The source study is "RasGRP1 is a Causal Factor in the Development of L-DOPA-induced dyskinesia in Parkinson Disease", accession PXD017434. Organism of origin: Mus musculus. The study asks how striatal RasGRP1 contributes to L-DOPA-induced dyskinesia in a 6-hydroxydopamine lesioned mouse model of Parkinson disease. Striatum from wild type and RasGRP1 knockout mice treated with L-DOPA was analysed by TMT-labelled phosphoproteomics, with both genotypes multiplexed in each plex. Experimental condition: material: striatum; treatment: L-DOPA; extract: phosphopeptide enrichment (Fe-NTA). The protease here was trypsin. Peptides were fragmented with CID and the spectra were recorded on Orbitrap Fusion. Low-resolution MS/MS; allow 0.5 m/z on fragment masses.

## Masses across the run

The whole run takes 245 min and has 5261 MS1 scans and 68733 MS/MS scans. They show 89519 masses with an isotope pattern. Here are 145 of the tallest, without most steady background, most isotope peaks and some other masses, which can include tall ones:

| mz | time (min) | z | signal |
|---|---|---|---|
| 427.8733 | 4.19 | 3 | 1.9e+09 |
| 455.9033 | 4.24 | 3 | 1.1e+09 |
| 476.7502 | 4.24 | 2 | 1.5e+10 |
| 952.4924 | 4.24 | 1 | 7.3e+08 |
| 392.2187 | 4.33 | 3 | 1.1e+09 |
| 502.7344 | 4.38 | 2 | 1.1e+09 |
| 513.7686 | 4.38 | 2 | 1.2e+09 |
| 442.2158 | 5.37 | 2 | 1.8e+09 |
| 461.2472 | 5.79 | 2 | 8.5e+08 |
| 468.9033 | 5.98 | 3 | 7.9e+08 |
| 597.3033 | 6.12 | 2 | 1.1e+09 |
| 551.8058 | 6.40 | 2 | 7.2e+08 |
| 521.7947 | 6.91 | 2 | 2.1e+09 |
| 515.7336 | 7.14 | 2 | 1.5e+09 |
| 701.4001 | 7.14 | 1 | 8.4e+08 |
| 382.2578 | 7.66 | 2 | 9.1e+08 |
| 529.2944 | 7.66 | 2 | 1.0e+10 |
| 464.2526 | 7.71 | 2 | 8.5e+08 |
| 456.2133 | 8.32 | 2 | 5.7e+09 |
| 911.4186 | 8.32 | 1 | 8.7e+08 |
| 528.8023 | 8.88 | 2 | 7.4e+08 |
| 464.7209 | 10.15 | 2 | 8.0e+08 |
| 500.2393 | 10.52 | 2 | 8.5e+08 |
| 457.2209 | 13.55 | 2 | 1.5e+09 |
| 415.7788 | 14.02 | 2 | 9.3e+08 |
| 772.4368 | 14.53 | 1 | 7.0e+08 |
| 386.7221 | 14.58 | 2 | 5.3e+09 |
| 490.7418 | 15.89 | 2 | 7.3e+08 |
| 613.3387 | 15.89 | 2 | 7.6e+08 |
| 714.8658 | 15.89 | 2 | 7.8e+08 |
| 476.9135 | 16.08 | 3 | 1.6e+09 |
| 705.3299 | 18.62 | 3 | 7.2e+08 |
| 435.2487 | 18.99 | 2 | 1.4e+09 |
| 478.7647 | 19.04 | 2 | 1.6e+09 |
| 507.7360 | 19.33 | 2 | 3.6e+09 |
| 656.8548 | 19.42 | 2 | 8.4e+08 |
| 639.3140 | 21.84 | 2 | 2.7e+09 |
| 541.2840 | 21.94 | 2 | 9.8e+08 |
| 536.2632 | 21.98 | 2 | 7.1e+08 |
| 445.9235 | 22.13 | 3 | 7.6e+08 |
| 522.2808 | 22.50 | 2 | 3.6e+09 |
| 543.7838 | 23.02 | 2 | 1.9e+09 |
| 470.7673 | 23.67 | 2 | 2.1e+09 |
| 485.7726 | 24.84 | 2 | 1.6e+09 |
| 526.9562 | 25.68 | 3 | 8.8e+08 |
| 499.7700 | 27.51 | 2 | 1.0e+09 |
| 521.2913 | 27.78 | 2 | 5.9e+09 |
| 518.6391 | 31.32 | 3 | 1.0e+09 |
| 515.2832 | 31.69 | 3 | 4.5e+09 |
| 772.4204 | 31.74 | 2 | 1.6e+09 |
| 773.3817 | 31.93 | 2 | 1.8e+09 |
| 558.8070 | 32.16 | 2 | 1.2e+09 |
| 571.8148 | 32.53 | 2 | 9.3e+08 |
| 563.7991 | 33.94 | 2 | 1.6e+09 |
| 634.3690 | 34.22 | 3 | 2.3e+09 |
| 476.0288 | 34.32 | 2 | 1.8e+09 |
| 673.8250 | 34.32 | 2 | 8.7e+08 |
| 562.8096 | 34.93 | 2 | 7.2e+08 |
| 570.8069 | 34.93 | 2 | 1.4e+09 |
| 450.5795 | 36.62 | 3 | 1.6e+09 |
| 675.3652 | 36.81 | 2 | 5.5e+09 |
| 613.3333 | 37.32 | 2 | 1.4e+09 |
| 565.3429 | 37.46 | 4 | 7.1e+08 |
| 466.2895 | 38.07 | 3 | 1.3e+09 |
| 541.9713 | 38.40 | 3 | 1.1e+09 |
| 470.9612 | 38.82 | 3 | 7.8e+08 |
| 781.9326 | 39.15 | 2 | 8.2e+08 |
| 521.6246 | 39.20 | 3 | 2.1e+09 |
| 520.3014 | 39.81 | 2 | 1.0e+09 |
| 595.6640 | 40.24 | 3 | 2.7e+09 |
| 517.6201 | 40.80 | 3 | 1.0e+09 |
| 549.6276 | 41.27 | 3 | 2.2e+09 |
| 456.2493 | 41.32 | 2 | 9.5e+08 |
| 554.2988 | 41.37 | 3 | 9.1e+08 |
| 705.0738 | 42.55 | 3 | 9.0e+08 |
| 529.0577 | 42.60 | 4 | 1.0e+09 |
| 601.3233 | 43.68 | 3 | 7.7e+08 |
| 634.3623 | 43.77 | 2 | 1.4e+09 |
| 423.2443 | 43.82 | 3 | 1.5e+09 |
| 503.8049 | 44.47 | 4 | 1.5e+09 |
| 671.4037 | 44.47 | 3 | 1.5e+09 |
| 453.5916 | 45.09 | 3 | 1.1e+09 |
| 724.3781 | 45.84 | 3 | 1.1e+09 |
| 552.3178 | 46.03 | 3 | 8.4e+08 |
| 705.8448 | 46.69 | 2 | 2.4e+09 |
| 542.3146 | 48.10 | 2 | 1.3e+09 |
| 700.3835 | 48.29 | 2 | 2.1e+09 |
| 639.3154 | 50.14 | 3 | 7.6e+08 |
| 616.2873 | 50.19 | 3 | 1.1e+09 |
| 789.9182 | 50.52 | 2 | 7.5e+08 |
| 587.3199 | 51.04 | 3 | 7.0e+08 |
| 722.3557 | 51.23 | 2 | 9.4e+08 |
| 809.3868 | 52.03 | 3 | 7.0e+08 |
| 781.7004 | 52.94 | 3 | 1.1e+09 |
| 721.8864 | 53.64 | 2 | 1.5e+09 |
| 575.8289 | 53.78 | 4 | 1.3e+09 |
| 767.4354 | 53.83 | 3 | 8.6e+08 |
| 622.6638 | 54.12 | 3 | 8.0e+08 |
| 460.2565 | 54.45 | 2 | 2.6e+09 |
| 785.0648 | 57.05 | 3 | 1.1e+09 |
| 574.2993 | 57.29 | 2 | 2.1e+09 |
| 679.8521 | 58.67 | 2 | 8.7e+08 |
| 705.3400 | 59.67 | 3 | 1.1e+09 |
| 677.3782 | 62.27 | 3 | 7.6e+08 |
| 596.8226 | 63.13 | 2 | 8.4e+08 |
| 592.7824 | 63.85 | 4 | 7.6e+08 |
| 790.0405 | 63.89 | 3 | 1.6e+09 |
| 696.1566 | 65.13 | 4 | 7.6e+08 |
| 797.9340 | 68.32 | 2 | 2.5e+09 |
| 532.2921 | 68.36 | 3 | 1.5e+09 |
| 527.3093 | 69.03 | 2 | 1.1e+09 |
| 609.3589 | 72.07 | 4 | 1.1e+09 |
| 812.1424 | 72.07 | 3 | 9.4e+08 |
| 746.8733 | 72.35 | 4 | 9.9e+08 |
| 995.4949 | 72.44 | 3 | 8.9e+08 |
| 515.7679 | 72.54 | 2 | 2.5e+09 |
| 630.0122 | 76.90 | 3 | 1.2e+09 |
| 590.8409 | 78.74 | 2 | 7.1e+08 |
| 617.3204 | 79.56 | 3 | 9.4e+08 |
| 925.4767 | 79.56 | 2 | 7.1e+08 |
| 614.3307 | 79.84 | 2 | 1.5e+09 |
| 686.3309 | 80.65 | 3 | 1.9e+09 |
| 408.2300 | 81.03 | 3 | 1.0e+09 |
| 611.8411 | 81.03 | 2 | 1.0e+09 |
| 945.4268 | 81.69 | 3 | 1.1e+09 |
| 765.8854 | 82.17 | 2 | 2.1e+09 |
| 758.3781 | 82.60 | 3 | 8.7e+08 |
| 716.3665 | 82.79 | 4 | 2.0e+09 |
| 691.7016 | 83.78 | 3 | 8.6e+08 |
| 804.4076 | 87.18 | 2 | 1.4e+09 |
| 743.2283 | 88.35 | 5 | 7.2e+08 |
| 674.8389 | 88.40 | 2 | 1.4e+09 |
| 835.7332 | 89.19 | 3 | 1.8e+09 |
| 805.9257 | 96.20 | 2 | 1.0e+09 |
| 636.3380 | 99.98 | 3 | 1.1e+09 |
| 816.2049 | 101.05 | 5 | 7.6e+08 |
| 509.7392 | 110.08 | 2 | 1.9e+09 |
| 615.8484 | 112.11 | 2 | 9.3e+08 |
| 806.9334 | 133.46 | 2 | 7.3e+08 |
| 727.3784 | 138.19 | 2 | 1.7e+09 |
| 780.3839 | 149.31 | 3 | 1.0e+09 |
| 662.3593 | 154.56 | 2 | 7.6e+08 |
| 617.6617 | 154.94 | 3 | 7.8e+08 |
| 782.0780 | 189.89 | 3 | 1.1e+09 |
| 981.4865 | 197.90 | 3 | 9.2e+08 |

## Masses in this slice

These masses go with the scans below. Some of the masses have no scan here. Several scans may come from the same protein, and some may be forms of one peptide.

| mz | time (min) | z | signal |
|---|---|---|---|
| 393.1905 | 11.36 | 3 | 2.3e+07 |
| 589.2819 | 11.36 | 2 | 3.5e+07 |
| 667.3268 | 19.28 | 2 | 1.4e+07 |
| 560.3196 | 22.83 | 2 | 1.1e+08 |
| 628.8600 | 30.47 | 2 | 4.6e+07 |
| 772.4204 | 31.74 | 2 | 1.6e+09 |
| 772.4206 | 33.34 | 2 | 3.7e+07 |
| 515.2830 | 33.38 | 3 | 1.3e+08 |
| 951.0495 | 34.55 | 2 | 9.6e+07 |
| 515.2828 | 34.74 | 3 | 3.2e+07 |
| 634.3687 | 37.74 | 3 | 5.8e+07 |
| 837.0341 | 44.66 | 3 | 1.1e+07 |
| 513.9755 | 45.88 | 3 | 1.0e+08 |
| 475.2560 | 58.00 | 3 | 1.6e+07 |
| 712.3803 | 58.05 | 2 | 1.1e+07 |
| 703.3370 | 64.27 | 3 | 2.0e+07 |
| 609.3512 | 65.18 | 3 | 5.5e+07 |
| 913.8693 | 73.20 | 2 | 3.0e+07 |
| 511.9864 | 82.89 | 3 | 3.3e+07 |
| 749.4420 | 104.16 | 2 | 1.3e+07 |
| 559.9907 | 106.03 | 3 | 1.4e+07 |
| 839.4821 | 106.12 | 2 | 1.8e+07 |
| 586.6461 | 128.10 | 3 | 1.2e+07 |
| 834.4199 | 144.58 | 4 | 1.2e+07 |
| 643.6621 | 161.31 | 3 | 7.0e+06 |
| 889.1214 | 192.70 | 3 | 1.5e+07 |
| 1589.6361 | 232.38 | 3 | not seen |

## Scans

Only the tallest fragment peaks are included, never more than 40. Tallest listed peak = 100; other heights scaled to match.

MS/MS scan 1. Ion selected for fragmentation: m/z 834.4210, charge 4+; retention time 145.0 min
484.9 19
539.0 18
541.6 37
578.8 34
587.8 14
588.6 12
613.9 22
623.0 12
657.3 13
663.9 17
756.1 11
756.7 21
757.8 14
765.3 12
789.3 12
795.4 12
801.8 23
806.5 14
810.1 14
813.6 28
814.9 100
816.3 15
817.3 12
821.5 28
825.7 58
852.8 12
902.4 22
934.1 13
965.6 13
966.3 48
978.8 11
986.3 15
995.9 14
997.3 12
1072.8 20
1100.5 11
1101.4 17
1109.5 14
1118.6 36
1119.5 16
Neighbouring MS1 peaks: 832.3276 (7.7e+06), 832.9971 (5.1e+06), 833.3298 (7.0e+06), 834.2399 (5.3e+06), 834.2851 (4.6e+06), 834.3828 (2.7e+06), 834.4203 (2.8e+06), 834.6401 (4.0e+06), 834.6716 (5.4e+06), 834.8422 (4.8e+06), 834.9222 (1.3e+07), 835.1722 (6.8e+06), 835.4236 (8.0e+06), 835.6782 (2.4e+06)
Top candidate: [+229.1629]-NLEAVETLGSTSTIC[+57.0215]SDK[+229.1629]TGTLT[+79.9663]QNR
P(correct): 25%
Runners-up: [+229.1629]-NLEAVETLGSTSTIC[+57.0215]S[+79.9663]DK[+229.1629]TGTLTQNR [20%]; [+229.1629]-NLEAVETLGSTSTIC[+57.0215]SDK[+229.1629]T[+79.9663]GTLTQNR [15%]; [+229.1629]-NLEAVETLGSTSTIC[+57.0215]SDK[+229.1629]TGT[+79.9663]LTQNR [15%]
The site of the modification is ambiguous.
Matched peaks (top candidate): b9++ (578.8); b4 (657.3); y6-NH3 (795.4); prec-H3PO4++++ (810.1); y13++ (902.4); y18++ (1118.6)

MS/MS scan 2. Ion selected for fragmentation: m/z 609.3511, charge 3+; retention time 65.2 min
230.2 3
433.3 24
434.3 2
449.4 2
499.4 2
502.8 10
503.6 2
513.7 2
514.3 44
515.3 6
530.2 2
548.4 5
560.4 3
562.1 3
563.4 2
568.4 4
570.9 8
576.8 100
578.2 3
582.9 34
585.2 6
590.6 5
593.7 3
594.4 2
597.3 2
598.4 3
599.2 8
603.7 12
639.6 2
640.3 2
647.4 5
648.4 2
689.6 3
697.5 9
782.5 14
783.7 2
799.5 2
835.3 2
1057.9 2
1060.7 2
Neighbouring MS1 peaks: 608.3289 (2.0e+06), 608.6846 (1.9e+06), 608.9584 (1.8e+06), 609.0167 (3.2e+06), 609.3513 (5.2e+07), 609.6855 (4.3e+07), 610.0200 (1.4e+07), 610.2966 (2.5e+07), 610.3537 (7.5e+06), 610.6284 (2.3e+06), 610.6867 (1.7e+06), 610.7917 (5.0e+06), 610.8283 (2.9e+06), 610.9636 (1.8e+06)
Top candidate: [+229.1629]-SNT[+79.9663]PIK[+229.1629]VDGK[+229.1629]
P(correct): 60%
Runners-up: [+229.1629]-S[+79.9663]NTPIK[+229.1629]VDGK[+229.1629] [40%]
The site of the modification is ambiguous.
Matched peaks (top candidate): y2 (433.3); y2 isotope (434.3); y5++ (502.8); b3-H3PO4 (514.3); b3-H3PO4 isotope (515.3); y3-H2O (530.2); y3 (548.4); prec-H3PO4+++ (576.8); y7-H2O++ or y7-NH3++ (599.2); prec-H2O+++ (603.7); y4 (647.4); b8++ (697.5)

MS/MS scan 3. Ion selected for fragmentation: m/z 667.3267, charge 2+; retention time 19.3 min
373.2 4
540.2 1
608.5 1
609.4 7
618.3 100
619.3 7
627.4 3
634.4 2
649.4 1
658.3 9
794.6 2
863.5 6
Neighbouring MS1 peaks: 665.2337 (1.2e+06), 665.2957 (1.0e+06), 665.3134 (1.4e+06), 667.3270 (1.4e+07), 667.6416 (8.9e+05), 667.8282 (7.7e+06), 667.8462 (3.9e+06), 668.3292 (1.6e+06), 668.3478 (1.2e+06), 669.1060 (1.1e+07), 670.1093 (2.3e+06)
Top candidate: [+229.1629]-QLHGES[+79.9663]PTR
P(correct): 98%
Matched peaks: y3 (373.2); b3 (608.5); prec-H3PO4++ (618.3); prec-H2O++ (658.3); b5 (794.6)

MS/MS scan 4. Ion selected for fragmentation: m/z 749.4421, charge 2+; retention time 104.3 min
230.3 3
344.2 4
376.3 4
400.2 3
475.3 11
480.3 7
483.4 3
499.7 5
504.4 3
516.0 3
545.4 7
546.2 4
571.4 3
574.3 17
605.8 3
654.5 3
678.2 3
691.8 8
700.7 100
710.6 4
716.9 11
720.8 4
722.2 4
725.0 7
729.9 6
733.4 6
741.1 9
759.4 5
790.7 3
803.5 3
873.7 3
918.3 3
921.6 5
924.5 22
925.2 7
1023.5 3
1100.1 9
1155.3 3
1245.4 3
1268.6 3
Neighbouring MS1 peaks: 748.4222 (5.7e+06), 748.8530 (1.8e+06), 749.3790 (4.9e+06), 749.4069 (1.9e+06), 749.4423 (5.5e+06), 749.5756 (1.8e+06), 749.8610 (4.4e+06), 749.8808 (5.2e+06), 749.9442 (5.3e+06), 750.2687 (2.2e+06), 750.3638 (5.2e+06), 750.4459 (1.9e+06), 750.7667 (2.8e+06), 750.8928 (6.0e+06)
Top candidate: [+229.1629]-NMVPQQALVIR
P(correct): 90%
Matched peaks: b1 (344.2); b2 (475.3); y4-NH3 (483.4); y5 (571.4); b3 (574.3); y8 (924.5); y9 (1023.5)

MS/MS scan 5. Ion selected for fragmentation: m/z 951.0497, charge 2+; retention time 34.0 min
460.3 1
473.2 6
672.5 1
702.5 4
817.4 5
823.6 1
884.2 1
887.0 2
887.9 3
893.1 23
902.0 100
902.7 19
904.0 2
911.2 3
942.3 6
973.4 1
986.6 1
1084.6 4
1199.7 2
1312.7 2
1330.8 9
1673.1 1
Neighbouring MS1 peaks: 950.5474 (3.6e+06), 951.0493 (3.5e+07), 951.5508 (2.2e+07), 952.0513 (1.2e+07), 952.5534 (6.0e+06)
Top candidate: [+229.1629]-K[+229.1629]DDK[+229.1629]SS[+79.9663]PK[+229.1629]
P(correct): 80%
Runners-up: [+229.1629]-K[+229.1629]DDK[+229.1629]S[+79.9663]SPK[+229.1629] [10%]
The site of the modification is ambiguous.
Matched peaks (top candidate): y2 (473.2); b2 (702.5); b3 (817.4); prec-H3PO4++ (902.0); prec-H2O++ (942.3); y5-H3PO4 (986.6); y5 (1084.6); y6 (1199.7); b6-H3PO4 (1330.8)

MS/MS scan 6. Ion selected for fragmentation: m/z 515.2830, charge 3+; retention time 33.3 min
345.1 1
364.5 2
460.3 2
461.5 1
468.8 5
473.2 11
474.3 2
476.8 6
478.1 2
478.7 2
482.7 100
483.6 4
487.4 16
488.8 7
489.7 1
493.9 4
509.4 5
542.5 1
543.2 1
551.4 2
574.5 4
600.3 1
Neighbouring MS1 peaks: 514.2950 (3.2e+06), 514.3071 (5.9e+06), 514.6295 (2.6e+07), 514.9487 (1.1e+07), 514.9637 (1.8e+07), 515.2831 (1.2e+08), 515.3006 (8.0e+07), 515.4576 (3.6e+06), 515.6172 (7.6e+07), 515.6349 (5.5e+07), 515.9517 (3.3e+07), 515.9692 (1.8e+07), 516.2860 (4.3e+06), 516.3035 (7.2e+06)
Top candidate: [+229.1629]-DDK[+229.1629]SS[+79.9663]PK[+229.1629]
P(correct): 80%
Runners-up: [+229.1629]-DDK[+229.1629]S[+79.9663]SPK[+229.1629] [15%]
The site of the modification is ambiguous.
Matched peaks (top candidate): b2 (460.3); y2 (473.2); y2 isotope (474.3); prec-H3PO4+++ (482.7); b5-H3PO4++ (487.4); y5-H3PO4++ (493.9)

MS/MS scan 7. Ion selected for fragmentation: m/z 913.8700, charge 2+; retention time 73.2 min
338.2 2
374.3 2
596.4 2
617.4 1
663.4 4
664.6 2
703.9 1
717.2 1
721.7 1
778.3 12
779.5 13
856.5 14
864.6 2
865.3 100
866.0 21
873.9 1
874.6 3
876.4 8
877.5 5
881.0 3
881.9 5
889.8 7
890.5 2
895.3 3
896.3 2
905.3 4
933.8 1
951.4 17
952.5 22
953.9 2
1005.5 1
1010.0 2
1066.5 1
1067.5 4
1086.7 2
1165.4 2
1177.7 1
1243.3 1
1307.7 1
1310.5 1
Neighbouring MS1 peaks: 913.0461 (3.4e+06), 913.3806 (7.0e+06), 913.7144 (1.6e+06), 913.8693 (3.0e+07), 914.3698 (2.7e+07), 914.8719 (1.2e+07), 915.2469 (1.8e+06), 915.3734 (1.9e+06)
Top candidate: [+229.1629]-GSYGS[+79.9663]DPEEEEYR
P(correct): 85%
Runners-up: [+229.1629]-GS[+79.9663]YGSDPEEEEYR [10%]
The site of the modification is ambiguous.
Matched peaks (top candidate): y2 (338.2); y4 (596.4); b5-H3PO4 (663.4); b6-H3PO4 (778.3); prec-H3PO4++ (865.3); b6 (876.4); b6 isotope (877.5); y7 (951.4)

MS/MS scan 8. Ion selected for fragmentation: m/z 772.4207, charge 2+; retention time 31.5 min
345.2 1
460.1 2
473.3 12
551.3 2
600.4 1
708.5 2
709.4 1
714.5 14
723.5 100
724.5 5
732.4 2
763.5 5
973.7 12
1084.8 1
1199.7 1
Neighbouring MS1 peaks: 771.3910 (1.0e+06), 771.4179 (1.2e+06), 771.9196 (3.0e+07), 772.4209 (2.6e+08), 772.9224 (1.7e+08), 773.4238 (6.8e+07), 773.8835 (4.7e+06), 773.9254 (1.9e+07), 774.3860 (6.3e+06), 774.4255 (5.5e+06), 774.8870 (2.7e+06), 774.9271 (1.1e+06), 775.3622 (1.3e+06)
Top candidate: [+229.1629]-DDK[+229.1629]SS[+79.9663]PK[+229.1629]
P(correct): 80%
Runners-up: [+229.1629]-DDK[+229.1629]S[+79.9663]SPK[+229.1629] [20%]
The site of the modification is ambiguous.
Matched peaks (top candidate): b1 (345.2); y2 (473.3); prec-H3PO4++ (723.5); prec-H2O++ (763.5); b5-H3PO4 (973.7)

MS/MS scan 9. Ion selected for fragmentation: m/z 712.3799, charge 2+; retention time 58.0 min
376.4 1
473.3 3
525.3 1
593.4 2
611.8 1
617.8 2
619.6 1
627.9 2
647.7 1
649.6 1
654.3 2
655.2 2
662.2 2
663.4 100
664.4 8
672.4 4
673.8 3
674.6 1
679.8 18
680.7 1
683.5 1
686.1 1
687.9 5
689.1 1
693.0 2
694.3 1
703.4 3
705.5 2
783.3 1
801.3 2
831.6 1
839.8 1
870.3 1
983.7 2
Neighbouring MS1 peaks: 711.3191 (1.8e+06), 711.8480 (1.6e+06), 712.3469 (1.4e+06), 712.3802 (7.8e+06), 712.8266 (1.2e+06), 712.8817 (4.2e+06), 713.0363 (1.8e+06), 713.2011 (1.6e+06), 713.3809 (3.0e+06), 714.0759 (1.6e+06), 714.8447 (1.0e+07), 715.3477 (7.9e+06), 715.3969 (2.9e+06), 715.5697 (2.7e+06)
Top candidate: [+229.1629]-IIS[+79.9663]AHGC[+57.0215]K[+229.1629]
P(correct): 98%
Matched peaks: prec-H3PO4++ (663.4); prec-H2O++ (703.4); y7-H3PO4 (983.7)

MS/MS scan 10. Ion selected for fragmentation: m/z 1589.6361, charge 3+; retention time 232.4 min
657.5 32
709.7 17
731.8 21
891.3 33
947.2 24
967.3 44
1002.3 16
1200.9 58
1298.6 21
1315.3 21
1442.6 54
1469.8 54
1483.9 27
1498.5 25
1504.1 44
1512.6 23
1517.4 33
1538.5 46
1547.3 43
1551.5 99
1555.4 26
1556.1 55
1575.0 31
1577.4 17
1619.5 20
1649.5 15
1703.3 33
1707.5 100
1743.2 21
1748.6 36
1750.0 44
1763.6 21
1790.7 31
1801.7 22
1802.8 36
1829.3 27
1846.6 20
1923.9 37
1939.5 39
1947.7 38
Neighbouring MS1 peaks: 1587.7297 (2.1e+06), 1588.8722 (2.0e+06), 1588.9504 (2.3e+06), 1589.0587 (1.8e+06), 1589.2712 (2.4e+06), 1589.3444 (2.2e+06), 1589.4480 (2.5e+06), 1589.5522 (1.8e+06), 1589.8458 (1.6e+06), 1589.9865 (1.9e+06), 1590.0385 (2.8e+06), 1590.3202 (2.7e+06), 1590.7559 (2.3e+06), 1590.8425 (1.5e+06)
Top candidate: unidentified

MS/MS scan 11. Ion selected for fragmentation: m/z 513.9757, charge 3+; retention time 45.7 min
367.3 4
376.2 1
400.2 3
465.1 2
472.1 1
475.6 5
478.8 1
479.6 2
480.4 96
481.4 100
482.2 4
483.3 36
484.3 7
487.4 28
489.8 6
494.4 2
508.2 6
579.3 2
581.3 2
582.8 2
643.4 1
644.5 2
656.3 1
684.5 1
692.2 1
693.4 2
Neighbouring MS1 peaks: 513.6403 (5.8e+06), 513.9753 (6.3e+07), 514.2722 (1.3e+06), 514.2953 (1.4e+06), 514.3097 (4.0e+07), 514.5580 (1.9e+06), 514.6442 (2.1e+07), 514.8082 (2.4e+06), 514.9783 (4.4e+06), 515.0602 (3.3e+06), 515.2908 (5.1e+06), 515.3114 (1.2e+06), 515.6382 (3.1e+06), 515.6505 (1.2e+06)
Top candidate: none found

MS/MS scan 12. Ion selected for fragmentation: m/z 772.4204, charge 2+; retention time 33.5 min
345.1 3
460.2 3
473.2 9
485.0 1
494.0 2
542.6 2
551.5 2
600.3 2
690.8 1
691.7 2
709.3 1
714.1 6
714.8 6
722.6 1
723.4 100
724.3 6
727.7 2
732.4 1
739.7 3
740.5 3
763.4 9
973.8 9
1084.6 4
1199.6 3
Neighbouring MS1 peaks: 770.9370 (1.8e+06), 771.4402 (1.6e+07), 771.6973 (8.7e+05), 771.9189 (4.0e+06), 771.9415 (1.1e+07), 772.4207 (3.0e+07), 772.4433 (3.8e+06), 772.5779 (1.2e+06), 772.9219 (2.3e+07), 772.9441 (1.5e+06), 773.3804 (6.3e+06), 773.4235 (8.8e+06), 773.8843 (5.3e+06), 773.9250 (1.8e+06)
Top candidate: [+229.1629]-DDK[+229.1629]SS[+79.9663]PK[+229.1629]
P(correct): 80%
Runners-up: [+229.1629]-DDK[+229.1629]S[+79.9663]SPK[+229.1629] [20%]
The site of the modification is ambiguous.
Matched peaks (top candidate): b1 (345.1); b2 (460.2); y2 (473.2); y5-H3PO4++ (494.0); y6++ (600.3); y4-H2O (709.3); prec-H3PO4++ (723.4); prec-H2O++ (763.4); y5 (1084.6); y6 (1199.6)

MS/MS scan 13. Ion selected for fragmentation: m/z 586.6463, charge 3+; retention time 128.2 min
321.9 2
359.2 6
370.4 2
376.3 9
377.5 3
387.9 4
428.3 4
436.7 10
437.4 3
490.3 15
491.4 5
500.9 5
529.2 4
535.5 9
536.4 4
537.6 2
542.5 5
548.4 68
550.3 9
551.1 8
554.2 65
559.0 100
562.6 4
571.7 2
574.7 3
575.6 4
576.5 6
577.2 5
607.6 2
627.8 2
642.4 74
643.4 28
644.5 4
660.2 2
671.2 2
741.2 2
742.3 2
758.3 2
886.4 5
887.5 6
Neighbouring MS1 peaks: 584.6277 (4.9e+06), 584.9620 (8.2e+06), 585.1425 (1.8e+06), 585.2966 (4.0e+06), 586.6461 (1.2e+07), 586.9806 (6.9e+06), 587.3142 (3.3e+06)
Top candidate: [+229.1629]-VAEIPFNST[+79.9663]NK[+229.1629]
P(correct): 65%
Runners-up: [+229.1629]-VAEIPFNS[+79.9663]TNK[+229.1629] [35%]
The site of the modification is ambiguous.
Matched peaks (top candidate): y1-NH3 (359.2); y1 (376.3); y1 isotope (377.5); y5-H3PO4++ (387.9); y5++ (436.7); y2 (490.3); y2 isotope (491.4); b3 (529.2); b8-H2O++ (535.5); prec-H3PO4+++ (554.2); y7++ (559.0); b4 (642.4); b4 isotope (643.4); y3 (671.2); y4 (758.3); b6 (886.4)

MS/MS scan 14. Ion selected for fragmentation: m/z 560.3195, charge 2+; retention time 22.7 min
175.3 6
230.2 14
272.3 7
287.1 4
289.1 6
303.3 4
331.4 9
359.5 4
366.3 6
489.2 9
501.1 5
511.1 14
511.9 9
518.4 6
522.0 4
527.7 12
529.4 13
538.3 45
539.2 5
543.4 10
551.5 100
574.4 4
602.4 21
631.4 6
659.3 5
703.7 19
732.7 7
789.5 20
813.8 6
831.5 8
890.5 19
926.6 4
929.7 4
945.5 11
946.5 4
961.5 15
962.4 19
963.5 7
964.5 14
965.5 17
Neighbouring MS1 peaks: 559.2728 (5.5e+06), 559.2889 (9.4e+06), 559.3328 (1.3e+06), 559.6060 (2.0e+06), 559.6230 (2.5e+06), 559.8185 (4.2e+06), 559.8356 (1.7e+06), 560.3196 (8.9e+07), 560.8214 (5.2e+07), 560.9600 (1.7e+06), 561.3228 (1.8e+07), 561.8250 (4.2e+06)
Top candidate: [+229.1629]-TGTLTQNR
P(correct): 99%
Matched peaks: y1 (175.3); y2-NH3 (272.3); y2 (289.1); a1 (303.3); b1 (331.4); b3 (489.2); y4 (518.4); prec-H2O++ (551.5); a4 (574.4); b4 (602.4); y5 (631.4); b5 (703.7); y7 (789.5); b6 (831.5); b7 (945.5); b7 isotope (946.5)

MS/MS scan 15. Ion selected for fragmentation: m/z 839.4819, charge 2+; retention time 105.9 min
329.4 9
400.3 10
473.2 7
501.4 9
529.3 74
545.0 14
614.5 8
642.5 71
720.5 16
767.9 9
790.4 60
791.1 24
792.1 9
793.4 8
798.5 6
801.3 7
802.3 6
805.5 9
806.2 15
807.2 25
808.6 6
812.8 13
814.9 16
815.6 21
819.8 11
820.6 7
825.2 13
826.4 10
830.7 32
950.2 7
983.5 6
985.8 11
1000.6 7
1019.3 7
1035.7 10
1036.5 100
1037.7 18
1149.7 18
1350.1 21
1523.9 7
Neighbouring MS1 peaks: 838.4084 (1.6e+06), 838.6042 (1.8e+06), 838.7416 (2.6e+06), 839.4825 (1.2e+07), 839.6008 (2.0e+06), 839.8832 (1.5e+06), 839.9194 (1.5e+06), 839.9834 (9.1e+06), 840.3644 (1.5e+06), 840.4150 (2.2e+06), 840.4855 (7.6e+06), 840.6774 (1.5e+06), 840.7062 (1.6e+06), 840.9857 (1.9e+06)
Top candidate: [+229.1629]-VAEIPFNSTNK[+229.1629]
P(correct): 99%
Matched peaks: b1 (329.4); b2 (400.3); y2-NH3 (473.2); a3 (501.4); b3 (529.3); a4 (614.5); b4 (642.5); prec-H2O++ (830.7); b7-NH3 (983.5); b7 (1000.6); y7 (1036.5); y7 isotope (1037.7); y8 (1149.7); y10 (1350.1)

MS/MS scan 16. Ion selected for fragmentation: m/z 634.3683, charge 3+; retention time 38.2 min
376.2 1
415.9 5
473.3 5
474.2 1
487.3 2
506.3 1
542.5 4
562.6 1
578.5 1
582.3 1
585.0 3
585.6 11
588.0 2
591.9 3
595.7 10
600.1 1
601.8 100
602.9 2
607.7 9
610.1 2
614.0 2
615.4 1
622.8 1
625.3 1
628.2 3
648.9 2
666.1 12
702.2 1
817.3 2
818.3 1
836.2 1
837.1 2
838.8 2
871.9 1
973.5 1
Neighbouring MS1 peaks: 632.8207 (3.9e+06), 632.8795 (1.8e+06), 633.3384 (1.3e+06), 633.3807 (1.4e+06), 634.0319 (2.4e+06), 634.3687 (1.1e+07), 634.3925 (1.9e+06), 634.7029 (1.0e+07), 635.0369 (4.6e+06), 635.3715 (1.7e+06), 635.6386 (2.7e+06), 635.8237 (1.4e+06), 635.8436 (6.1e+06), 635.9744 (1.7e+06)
Top candidate: [+229.1629]-K[+229.1629]DDK[+229.1629]S[+79.9663]SPK[+229.1629]
P(correct): 65%
Matched peaks: y2 (473.3); y2 isotope (474.2); prec-H3PO4+++ (601.8); b6-H3PO4++ (666.1)

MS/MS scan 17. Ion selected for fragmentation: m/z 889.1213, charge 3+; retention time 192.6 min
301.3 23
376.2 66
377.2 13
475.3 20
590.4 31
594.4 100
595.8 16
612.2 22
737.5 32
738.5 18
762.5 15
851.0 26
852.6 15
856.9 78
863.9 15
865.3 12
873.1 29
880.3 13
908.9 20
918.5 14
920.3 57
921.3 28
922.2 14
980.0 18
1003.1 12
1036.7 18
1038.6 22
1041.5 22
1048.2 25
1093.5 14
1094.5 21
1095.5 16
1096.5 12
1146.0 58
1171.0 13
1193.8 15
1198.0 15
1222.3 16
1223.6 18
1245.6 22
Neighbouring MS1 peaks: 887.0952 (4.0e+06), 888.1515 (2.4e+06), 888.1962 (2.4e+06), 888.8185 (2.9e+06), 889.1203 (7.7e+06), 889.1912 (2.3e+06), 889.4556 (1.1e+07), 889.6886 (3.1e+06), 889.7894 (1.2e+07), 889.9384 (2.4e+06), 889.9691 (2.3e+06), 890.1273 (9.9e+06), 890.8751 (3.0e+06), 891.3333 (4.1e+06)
Top candidate: [+229.1629]-APPVPGAVS[+79.9663]GGSGEVDELFDVK[+229.1629]
P(correct): 60%
Runners-up: [+229.1629]-APPVPGAVSGGS[+79.9663]GEVDELFDVK[+229.1629] [35%]
The site of the modification is ambiguous.
Matched peaks (top candidate): b1 (301.3); y1 (376.2); y1 isotope (377.2); y2 (475.3); y3 (590.4); b4 (594.4); y4 (737.5); y4 isotope (738.5); y12++ (762.5); prec-H3PO4+++ (856.9); b17++ (908.9); b8 (918.5); y18++ (1036.7); b19++ (1038.6); y7 (1094.5); y7 isotope (1095.5); b21++ (1146.0); y8 (1193.8); b13-H3PO4 (1245.6)

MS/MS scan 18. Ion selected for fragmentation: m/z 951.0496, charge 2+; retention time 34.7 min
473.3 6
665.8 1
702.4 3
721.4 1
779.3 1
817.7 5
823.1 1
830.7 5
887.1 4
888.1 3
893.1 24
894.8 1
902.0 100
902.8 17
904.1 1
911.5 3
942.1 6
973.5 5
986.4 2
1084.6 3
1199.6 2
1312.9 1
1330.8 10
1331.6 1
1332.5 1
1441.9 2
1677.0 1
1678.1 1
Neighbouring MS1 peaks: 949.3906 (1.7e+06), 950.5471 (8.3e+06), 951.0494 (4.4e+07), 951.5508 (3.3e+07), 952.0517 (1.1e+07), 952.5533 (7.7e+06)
Top candidate: [+229.1629]-DDK[+229.1629]SS[+79.9663]PK[+229.1629]K[+229.1629]
P(correct): 55%
Runners-up: [+229.1629]-K[+229.1629]DDK[+229.1629]S[+79.9663]SPK[+229.1629] [40%]
More than one peptide fits the precursor and some of the fragments.
Matched peaks (top candidate): b3 (817.7); y3 (830.7); prec-H3PO4++ (902.0); prec-H2O++ (942.1); b5-H3PO4 (973.5); y5 (1084.6)

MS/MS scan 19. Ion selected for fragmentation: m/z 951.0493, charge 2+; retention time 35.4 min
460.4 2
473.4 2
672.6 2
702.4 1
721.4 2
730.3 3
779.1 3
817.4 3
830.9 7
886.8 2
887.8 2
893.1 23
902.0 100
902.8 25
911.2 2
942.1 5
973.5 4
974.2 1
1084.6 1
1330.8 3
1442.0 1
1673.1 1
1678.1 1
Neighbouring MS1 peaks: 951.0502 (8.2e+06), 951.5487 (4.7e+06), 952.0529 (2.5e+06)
Top candidate: [+229.1629]-DDK[+229.1629]SS[+79.9663]PK[+229.1629]K[+229.1629]
P(correct): 80%
Runners-up: [+229.1629]-DDK[+229.1629]S[+79.9663]SPK[+229.1629]K[+229.1629] [15%]
The site of the modification is ambiguous.
Matched peaks (top candidate): b2 (460.4); y6-H3PO4++ (672.6); y7-H3PO4++ (730.3); y7++ (779.1); b3 (817.4); y3 (830.9); prec-H3PO4++ (902.0); prec-H2O++ (942.1); b5-H3PO4 (973.5)

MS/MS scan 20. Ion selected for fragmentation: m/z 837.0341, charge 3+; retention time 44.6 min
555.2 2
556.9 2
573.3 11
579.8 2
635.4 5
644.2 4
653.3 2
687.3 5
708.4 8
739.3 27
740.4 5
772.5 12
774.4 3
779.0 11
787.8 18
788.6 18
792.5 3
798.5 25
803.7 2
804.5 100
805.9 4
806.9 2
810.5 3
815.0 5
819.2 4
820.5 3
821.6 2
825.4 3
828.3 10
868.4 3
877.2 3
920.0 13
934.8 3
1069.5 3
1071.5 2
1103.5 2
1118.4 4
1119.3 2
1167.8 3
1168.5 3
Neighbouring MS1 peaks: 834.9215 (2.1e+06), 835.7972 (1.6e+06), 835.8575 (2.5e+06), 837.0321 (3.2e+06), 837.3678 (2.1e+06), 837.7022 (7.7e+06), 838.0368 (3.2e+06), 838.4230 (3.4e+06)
Top candidate: [+229.1629]-VASAESC[+57.0215]HSEQQEPS[+79.9663]PTAER
P(correct): 95%
Runners-up: [+229.1629]-VASAESC[+57.0215]HSEQQEPSPT[+79.9663]AER [5%]
The site of the modification is ambiguous.
Matched peaks (top candidate): y5 (573.3); b5 (687.3); b11++ (708.4); y7-H3PO4 or y13-H3PO4++ (739.3); b12++ (772.5); b6 (774.4); prec-H3PO4+++ (804.5); b13-H2O++ or b13-NH3++ (828.3); b15-H3PO4++ (920.0); b8 (1071.5); b18++ (1103.5)

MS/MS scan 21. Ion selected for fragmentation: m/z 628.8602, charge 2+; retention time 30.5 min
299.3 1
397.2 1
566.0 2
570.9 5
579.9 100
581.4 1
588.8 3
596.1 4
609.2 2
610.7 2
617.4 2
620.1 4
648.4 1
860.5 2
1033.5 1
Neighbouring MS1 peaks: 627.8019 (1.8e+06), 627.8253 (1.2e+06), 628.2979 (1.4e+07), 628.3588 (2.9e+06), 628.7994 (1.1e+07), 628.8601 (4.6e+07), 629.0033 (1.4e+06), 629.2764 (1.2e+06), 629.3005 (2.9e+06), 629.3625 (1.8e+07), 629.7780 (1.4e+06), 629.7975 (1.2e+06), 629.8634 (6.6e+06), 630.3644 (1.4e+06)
Top candidate: [+229.1629]-RS[+79.9663]SLGAK[+229.1629]
P(correct): 20%
Runners-up: [+229.1629]-RSS[+79.9663]LGAK[+229.1629] [20%]; [+229.1629]-RSS[+79.9663]IGAK[+229.1629] [20%]
Matched peaks (top candidate): prec-H3PO4++ (579.9); prec-H2O++ (620.1)

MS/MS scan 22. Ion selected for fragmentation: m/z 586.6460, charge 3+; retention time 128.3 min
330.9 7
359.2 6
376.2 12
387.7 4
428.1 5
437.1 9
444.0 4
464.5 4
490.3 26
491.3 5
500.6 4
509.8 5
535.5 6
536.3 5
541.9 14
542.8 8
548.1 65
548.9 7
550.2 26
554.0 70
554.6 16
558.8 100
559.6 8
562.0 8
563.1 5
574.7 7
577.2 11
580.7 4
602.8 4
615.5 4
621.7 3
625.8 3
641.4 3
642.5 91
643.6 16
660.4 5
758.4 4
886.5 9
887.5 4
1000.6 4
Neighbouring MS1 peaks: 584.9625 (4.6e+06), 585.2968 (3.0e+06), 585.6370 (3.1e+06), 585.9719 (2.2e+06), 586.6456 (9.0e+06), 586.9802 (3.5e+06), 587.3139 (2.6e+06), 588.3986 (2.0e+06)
Top candidate: [+229.1629]-VAEIPFNS[+79.9663]TNK[+229.1629]
P(correct): 60%
Runners-up: [+229.1629]-VAEIPFNST[+79.9663]NK[+229.1629] [35%]
The site of the modification is ambiguous.
Matched peaks (top candidate): y4-H3PO4++ (330.9); y1 (376.2); y5-H3PO4++ (387.7); y5++ (437.1); y2 (490.3); y2 isotope (491.3); y7-H3PO4++ (509.8); b8-H3PO4++ (535.5); y7-NH3++ or y7-H2O++ (550.2); prec-H3PO4+++ (554.0); y7++ (558.8); y8++ (615.5); b9-H2O++ (625.8); b4 (642.5); b4 isotope (643.6); y4-H3PO4 (660.4); y4 (758.4); b6 (886.5); b6 isotope (887.5); b7 (1000.6)

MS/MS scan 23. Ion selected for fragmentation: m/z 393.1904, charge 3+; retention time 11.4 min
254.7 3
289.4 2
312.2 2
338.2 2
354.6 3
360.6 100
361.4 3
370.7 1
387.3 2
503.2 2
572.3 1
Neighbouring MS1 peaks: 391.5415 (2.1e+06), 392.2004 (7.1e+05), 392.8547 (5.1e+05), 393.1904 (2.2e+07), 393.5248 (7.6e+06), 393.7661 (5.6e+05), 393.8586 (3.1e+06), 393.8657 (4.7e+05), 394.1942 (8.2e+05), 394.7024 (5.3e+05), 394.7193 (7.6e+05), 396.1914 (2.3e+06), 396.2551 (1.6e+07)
Top candidate: [+229.1629]-ASDS[+79.9663]PVHR
P(correct): 90%
Matched peaks: y4++ (254.7); y5-H3PO4++ (289.4); y2 (312.2); prec-H3PO4+++ (360.6); b3 (503.2); b4-H3PO4 (572.3)

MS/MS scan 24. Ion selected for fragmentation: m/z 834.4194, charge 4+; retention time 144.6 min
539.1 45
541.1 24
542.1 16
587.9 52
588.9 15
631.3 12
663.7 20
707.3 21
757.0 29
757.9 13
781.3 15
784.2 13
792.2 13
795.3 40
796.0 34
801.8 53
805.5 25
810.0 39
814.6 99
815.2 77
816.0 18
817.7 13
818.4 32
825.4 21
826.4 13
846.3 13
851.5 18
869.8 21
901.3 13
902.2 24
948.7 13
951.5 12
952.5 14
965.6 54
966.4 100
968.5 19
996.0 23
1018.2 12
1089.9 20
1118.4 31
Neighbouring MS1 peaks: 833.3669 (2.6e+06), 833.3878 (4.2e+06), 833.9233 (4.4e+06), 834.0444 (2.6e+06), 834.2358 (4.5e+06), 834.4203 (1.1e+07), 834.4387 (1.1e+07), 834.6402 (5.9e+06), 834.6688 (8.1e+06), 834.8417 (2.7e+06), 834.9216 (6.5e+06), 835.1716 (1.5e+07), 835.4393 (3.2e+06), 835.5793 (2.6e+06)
Top candidate: [+229.1629]-NLEAVETLGSTS[+79.9663]TIC[+57.0215]SDK[+229.1629]TGTLTQNR
P(correct): 25%
Runners-up: [+229.1629]-NLEAVETLGS[+79.9663]TSTIC[+57.0215]SDK[+229.1629]TGTLTQNR [20%]; [+229.1629]-NLEAVETLGST[+79.9663]STIC[+57.0215]SDK[+229.1629]TGTLTQNR [15%]; [+229.1629]-NLEAVET[+79.9663]LGSTSTIC[+57.0215]SDK[+229.1629]TGTLTQNR [10%]
The site of the modification is ambiguous.
Matched peaks (top candidate): y5 (631.3); y12++ (805.5); prec-H3PO4++++ (810.0); b14-H3PO4++ (814.6); y20+++ (817.7); b7-H2O (968.5); y17++ (1089.9); y18++ (1118.4)

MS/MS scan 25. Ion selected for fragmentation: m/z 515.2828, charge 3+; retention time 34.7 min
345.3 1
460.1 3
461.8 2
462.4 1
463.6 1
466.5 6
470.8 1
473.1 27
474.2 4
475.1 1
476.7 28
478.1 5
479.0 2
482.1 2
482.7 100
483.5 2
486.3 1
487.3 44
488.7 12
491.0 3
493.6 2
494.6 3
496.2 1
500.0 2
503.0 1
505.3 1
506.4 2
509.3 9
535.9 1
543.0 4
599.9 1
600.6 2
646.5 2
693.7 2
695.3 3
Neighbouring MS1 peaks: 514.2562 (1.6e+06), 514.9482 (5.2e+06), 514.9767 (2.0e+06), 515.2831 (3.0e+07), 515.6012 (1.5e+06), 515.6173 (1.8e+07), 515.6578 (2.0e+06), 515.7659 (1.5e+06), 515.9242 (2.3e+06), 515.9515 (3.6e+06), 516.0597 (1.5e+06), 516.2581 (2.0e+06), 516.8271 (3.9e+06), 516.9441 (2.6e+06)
Top candidate: [+229.1629]-DDK[+229.1629]SS[+79.9663]PK[+229.1629]
P(correct): 80%
Runners-up: [+229.1629]-DDK[+229.1629]S[+79.9663]SPK[+229.1629] [5%]
The site of the modification is ambiguous.
Matched peaks (top candidate): b2 (460.1); y2 (473.1); y2 isotope (474.2); prec-H3PO4+++ (482.7); b5-H3PO4++ (487.3); y5-H3PO4++ (493.6); prec-H2O+++ (509.3); y5++ (543.0)

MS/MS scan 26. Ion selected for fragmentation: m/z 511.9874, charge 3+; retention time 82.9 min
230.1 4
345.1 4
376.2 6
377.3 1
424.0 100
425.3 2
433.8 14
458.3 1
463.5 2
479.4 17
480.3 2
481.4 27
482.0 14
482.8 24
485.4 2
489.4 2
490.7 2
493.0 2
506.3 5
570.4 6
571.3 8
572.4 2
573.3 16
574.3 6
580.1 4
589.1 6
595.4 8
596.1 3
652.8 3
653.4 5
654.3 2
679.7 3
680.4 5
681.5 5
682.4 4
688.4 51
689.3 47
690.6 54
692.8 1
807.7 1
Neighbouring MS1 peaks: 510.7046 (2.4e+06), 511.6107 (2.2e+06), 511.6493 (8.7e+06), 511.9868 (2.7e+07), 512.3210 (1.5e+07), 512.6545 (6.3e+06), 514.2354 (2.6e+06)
Top candidate: [+229.1629]-DLDDLK[+229.1629]K[+229.1629]
P(correct): 85%
Matched peaks: b1 (345.1); y1 (376.2); y1 isotope (377.3); y3++ (424.0); y4++ (481.4); b6-NH3++ or b6-H2O++ (571.3); b3 (573.3); b3 isotope (574.3); b6++ (580.1); y6++ (595.4); b4 (688.4)

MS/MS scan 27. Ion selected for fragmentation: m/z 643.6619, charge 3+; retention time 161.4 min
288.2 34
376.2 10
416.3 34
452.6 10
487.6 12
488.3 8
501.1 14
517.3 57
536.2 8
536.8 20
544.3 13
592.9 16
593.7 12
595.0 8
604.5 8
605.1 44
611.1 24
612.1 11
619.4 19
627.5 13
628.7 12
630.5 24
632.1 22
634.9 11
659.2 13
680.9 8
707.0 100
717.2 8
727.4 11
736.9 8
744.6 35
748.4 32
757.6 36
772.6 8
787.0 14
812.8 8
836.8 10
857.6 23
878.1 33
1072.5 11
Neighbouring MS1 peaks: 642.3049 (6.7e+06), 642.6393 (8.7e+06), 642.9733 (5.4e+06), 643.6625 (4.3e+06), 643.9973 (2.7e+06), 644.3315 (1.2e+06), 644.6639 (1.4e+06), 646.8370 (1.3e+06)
Top candidate: [+229.1629]-VTS[+79.9663]GSMEALNLTQLR
P(correct): 55%
Runners-up: [+229.1629]-VT[+79.9663]SGSMEALNLTQLR [30%]; [+229.1629]-VTSGS[+79.9663]MEALNLTQLR [15%]
The site of the modification is ambiguous.
Matched peaks (top candidate): y2 (288.2); y3 (416.3); b7-H3PO4++ (452.6); b7++ (501.1); y4 (517.3); b8++ (536.8); b9-H3PO4++ (544.3); b9++ (593.7); y10++ (595.0); prec-H3PO4+++ (611.1); y5 (630.5); b11++ (707.0); y6-NH3 (727.4); y6 (744.6); b12-H2O++ (748.4); b12++ (757.6); b13-H3PO4++ (772.6); y7 (857.6); b14++ (878.1); b8 (1072.5)

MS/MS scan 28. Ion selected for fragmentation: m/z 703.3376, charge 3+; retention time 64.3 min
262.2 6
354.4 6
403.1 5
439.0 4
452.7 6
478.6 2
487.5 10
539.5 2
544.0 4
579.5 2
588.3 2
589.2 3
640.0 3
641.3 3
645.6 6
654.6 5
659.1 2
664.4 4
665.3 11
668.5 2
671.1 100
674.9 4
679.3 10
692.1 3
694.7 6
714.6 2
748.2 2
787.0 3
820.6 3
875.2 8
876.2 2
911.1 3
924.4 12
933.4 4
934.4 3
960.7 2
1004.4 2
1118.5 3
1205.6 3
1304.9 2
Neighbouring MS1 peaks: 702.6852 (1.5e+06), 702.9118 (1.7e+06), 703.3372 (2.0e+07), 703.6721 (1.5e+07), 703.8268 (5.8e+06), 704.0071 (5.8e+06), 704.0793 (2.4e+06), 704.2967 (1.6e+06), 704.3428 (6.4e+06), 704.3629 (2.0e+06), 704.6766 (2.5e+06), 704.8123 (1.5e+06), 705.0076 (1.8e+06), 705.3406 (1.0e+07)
Top candidate: [+229.1629]-RHS[+79.9663]DVSLANAELEDSR
P(correct): 90%
Matched peaks: y2 (262.2); b4-H3PO4++ (354.4); b5++ (452.7); b6-H2O++ (487.5); b8-H3PO4++ (539.5); b8++ (588.3); prec-H3PO4+++ (671.1); y6 (748.2); b14-H3PO4++ (875.2); y8 (933.4); y8 isotope (934.4); y9 (1004.4)

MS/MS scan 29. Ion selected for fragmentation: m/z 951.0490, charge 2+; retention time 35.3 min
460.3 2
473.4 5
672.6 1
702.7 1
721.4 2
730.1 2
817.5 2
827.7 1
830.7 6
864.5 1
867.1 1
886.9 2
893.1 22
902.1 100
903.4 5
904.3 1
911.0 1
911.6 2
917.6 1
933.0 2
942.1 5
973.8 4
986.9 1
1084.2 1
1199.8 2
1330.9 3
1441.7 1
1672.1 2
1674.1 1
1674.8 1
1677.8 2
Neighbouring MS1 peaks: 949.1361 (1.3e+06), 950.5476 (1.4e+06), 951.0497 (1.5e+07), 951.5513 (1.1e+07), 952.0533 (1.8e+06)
Top candidate: [+229.1629]-DDK[+229.1629]SS[+79.9663]PK[+229.1629]K[+229.1629]
P(correct): 65%
Runners-up: [+229.1629]-DDK[+229.1629]S[+79.9663]SPK[+229.1629]K[+229.1629] [30%]
The site of the modification is ambiguous.
Matched peaks (top candidate): b2 (460.3); y3 (830.7); prec-H3PO4++ (902.1); prec-H2O++ (942.1); b5-H3PO4 (973.8)

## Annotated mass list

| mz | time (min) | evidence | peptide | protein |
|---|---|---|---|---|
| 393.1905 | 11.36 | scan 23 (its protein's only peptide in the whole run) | [+229.1629]-ASDS[+79.9663]PVHR | Myo9b (or a close relative) (rests on one peptide) |
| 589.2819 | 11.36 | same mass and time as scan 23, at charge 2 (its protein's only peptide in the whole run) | [+229.1629]-ASDS[+79.9663]PVHR | Myo9b (or a close relative) (rests on one peptide) |
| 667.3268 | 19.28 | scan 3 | [+229.1629]-QLHGES[+79.9663]PTR | Rims2 |
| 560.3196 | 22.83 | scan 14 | [+229.1629]-TGTLTQNR | Atp1a3 (or a close relative) |
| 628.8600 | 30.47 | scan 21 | [+229.1629]-RS[+79.9663]SLGAK[+229.1629] (only a guess) | Rims2 (or a close relative), if the peptide is right |
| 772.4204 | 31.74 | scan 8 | [+229.1629]-DDK[+229.1629]SS[+79.9663]PK[+229.1629] (site uncertain) | Atp1a3 |
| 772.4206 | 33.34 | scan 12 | [+229.1629]-DDK[+229.1629]SS[+79.9663]PK[+229.1629] (site uncertain) | Atp1a3 |
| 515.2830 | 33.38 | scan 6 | [+229.1629]-DDK[+229.1629]SS[+79.9663]PK[+229.1629] (site uncertain) | Atp1a3 |
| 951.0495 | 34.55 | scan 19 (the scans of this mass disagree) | [+229.1629]-DDK[+229.1629]SS[+79.9663]PK[+229.1629]K[+229.1629] (site uncertain) | Atp1a3 |
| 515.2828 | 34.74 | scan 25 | [+229.1629]-DDK[+229.1629]SS[+79.9663]PK[+229.1629] (site uncertain) | Atp1a3 |
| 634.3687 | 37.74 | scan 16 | [+229.1629]-K[+229.1629]DDK[+229.1629]S[+79.9663]SPK[+229.1629] (uncertain) | Atp1a3, if the peptide is right |
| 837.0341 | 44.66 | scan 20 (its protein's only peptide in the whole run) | [+229.1629]-VASAESC[+57.0215]HSEQQEPS[+79.9663]PTAER (site uncertain) | Aagab (rests on one peptide) |
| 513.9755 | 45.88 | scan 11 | unknown | - |
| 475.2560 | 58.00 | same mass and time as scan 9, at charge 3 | [+229.1629]-IIS[+79.9663]AHGC[+57.0215]K[+229.1629] | Atp1a3 |
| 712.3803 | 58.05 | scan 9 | [+229.1629]-IIS[+79.9663]AHGC[+57.0215]K[+229.1629] | Atp1a3 |
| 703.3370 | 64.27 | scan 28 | [+229.1629]-RHS[+79.9663]DVSLANAELEDSR | Rims2 |
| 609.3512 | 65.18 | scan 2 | [+229.1629]-SNT[+79.9663]PIK[+229.1629]VDGK[+229.1629] (site uncertain) | Gpi |
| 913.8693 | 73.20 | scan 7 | [+229.1629]-GSYGS[+79.9663]DPEEEEYR (site uncertain) | Tjp2 |
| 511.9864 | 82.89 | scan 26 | [+229.1629]-DLDDLK[+229.1629]K[+229.1629] | Atp1a3 (or a close relative) |
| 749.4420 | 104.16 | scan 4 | [+229.1629]-NMVPQQALVIR | Atp1a3 (or a close relative) |
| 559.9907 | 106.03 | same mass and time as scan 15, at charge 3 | [+229.1629]-VAEIPFNSTNK[+229.1629] | Atp1a3 (or a close relative) |
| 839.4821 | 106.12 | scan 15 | [+229.1629]-VAEIPFNSTNK[+229.1629] | Atp1a3 (or a close relative) |
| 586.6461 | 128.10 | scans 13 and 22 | [+229.1629]-VAEIPFNST[+79.9663]NK[+229.1629] (site uncertain) | Atp1a3 (or a close relative) |
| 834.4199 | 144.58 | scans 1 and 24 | [+229.1629]-NLEAVETLGSTSTIC[+57.0215]SDK[+229.1629]TGTLT[+79.9663]QNR (only a guess) | Atp1a3 (or a close relative), if the peptide is right |
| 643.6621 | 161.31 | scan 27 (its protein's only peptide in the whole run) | [+229.1629]-VTS[+79.9663]GSMEALNLTQLR (site uncertain) | Ppfia4 (rests on one peptide) |
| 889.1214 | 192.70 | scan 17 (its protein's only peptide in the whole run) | [+229.1629]-APPVPGAVS[+79.9663]GGSGEVDELFDVK[+229.1629] (site uncertain) | Cope (rests on one peptide) |
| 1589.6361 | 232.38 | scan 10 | unknown | - |

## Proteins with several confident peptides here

- Scans 3 and 28: 2 peptides of Regulating synaptic membrane exocytosis protein 2 (Rims2, Q9EQZ7). These scans cover residues 407-422 and 960-968 of its 1530 residues. Scan 21 may belong here too.
- Scans 4, 5, 6, 8, 9, 12, 13, 14, 15, 19, 22, 25, 26 and 29: 8 peptides of Sodium/potassium-transporting ATPase subunit alpha-3 (Atp1a3, Q6PIC6). These scans cover residues 5-13, 21-27, 153-163, 195-202, 368-375 and 467-477 of its 1013 residues. 4 of the peptides could also come from a close relative. Scans 1, 16, 18 and 24 may belong here too.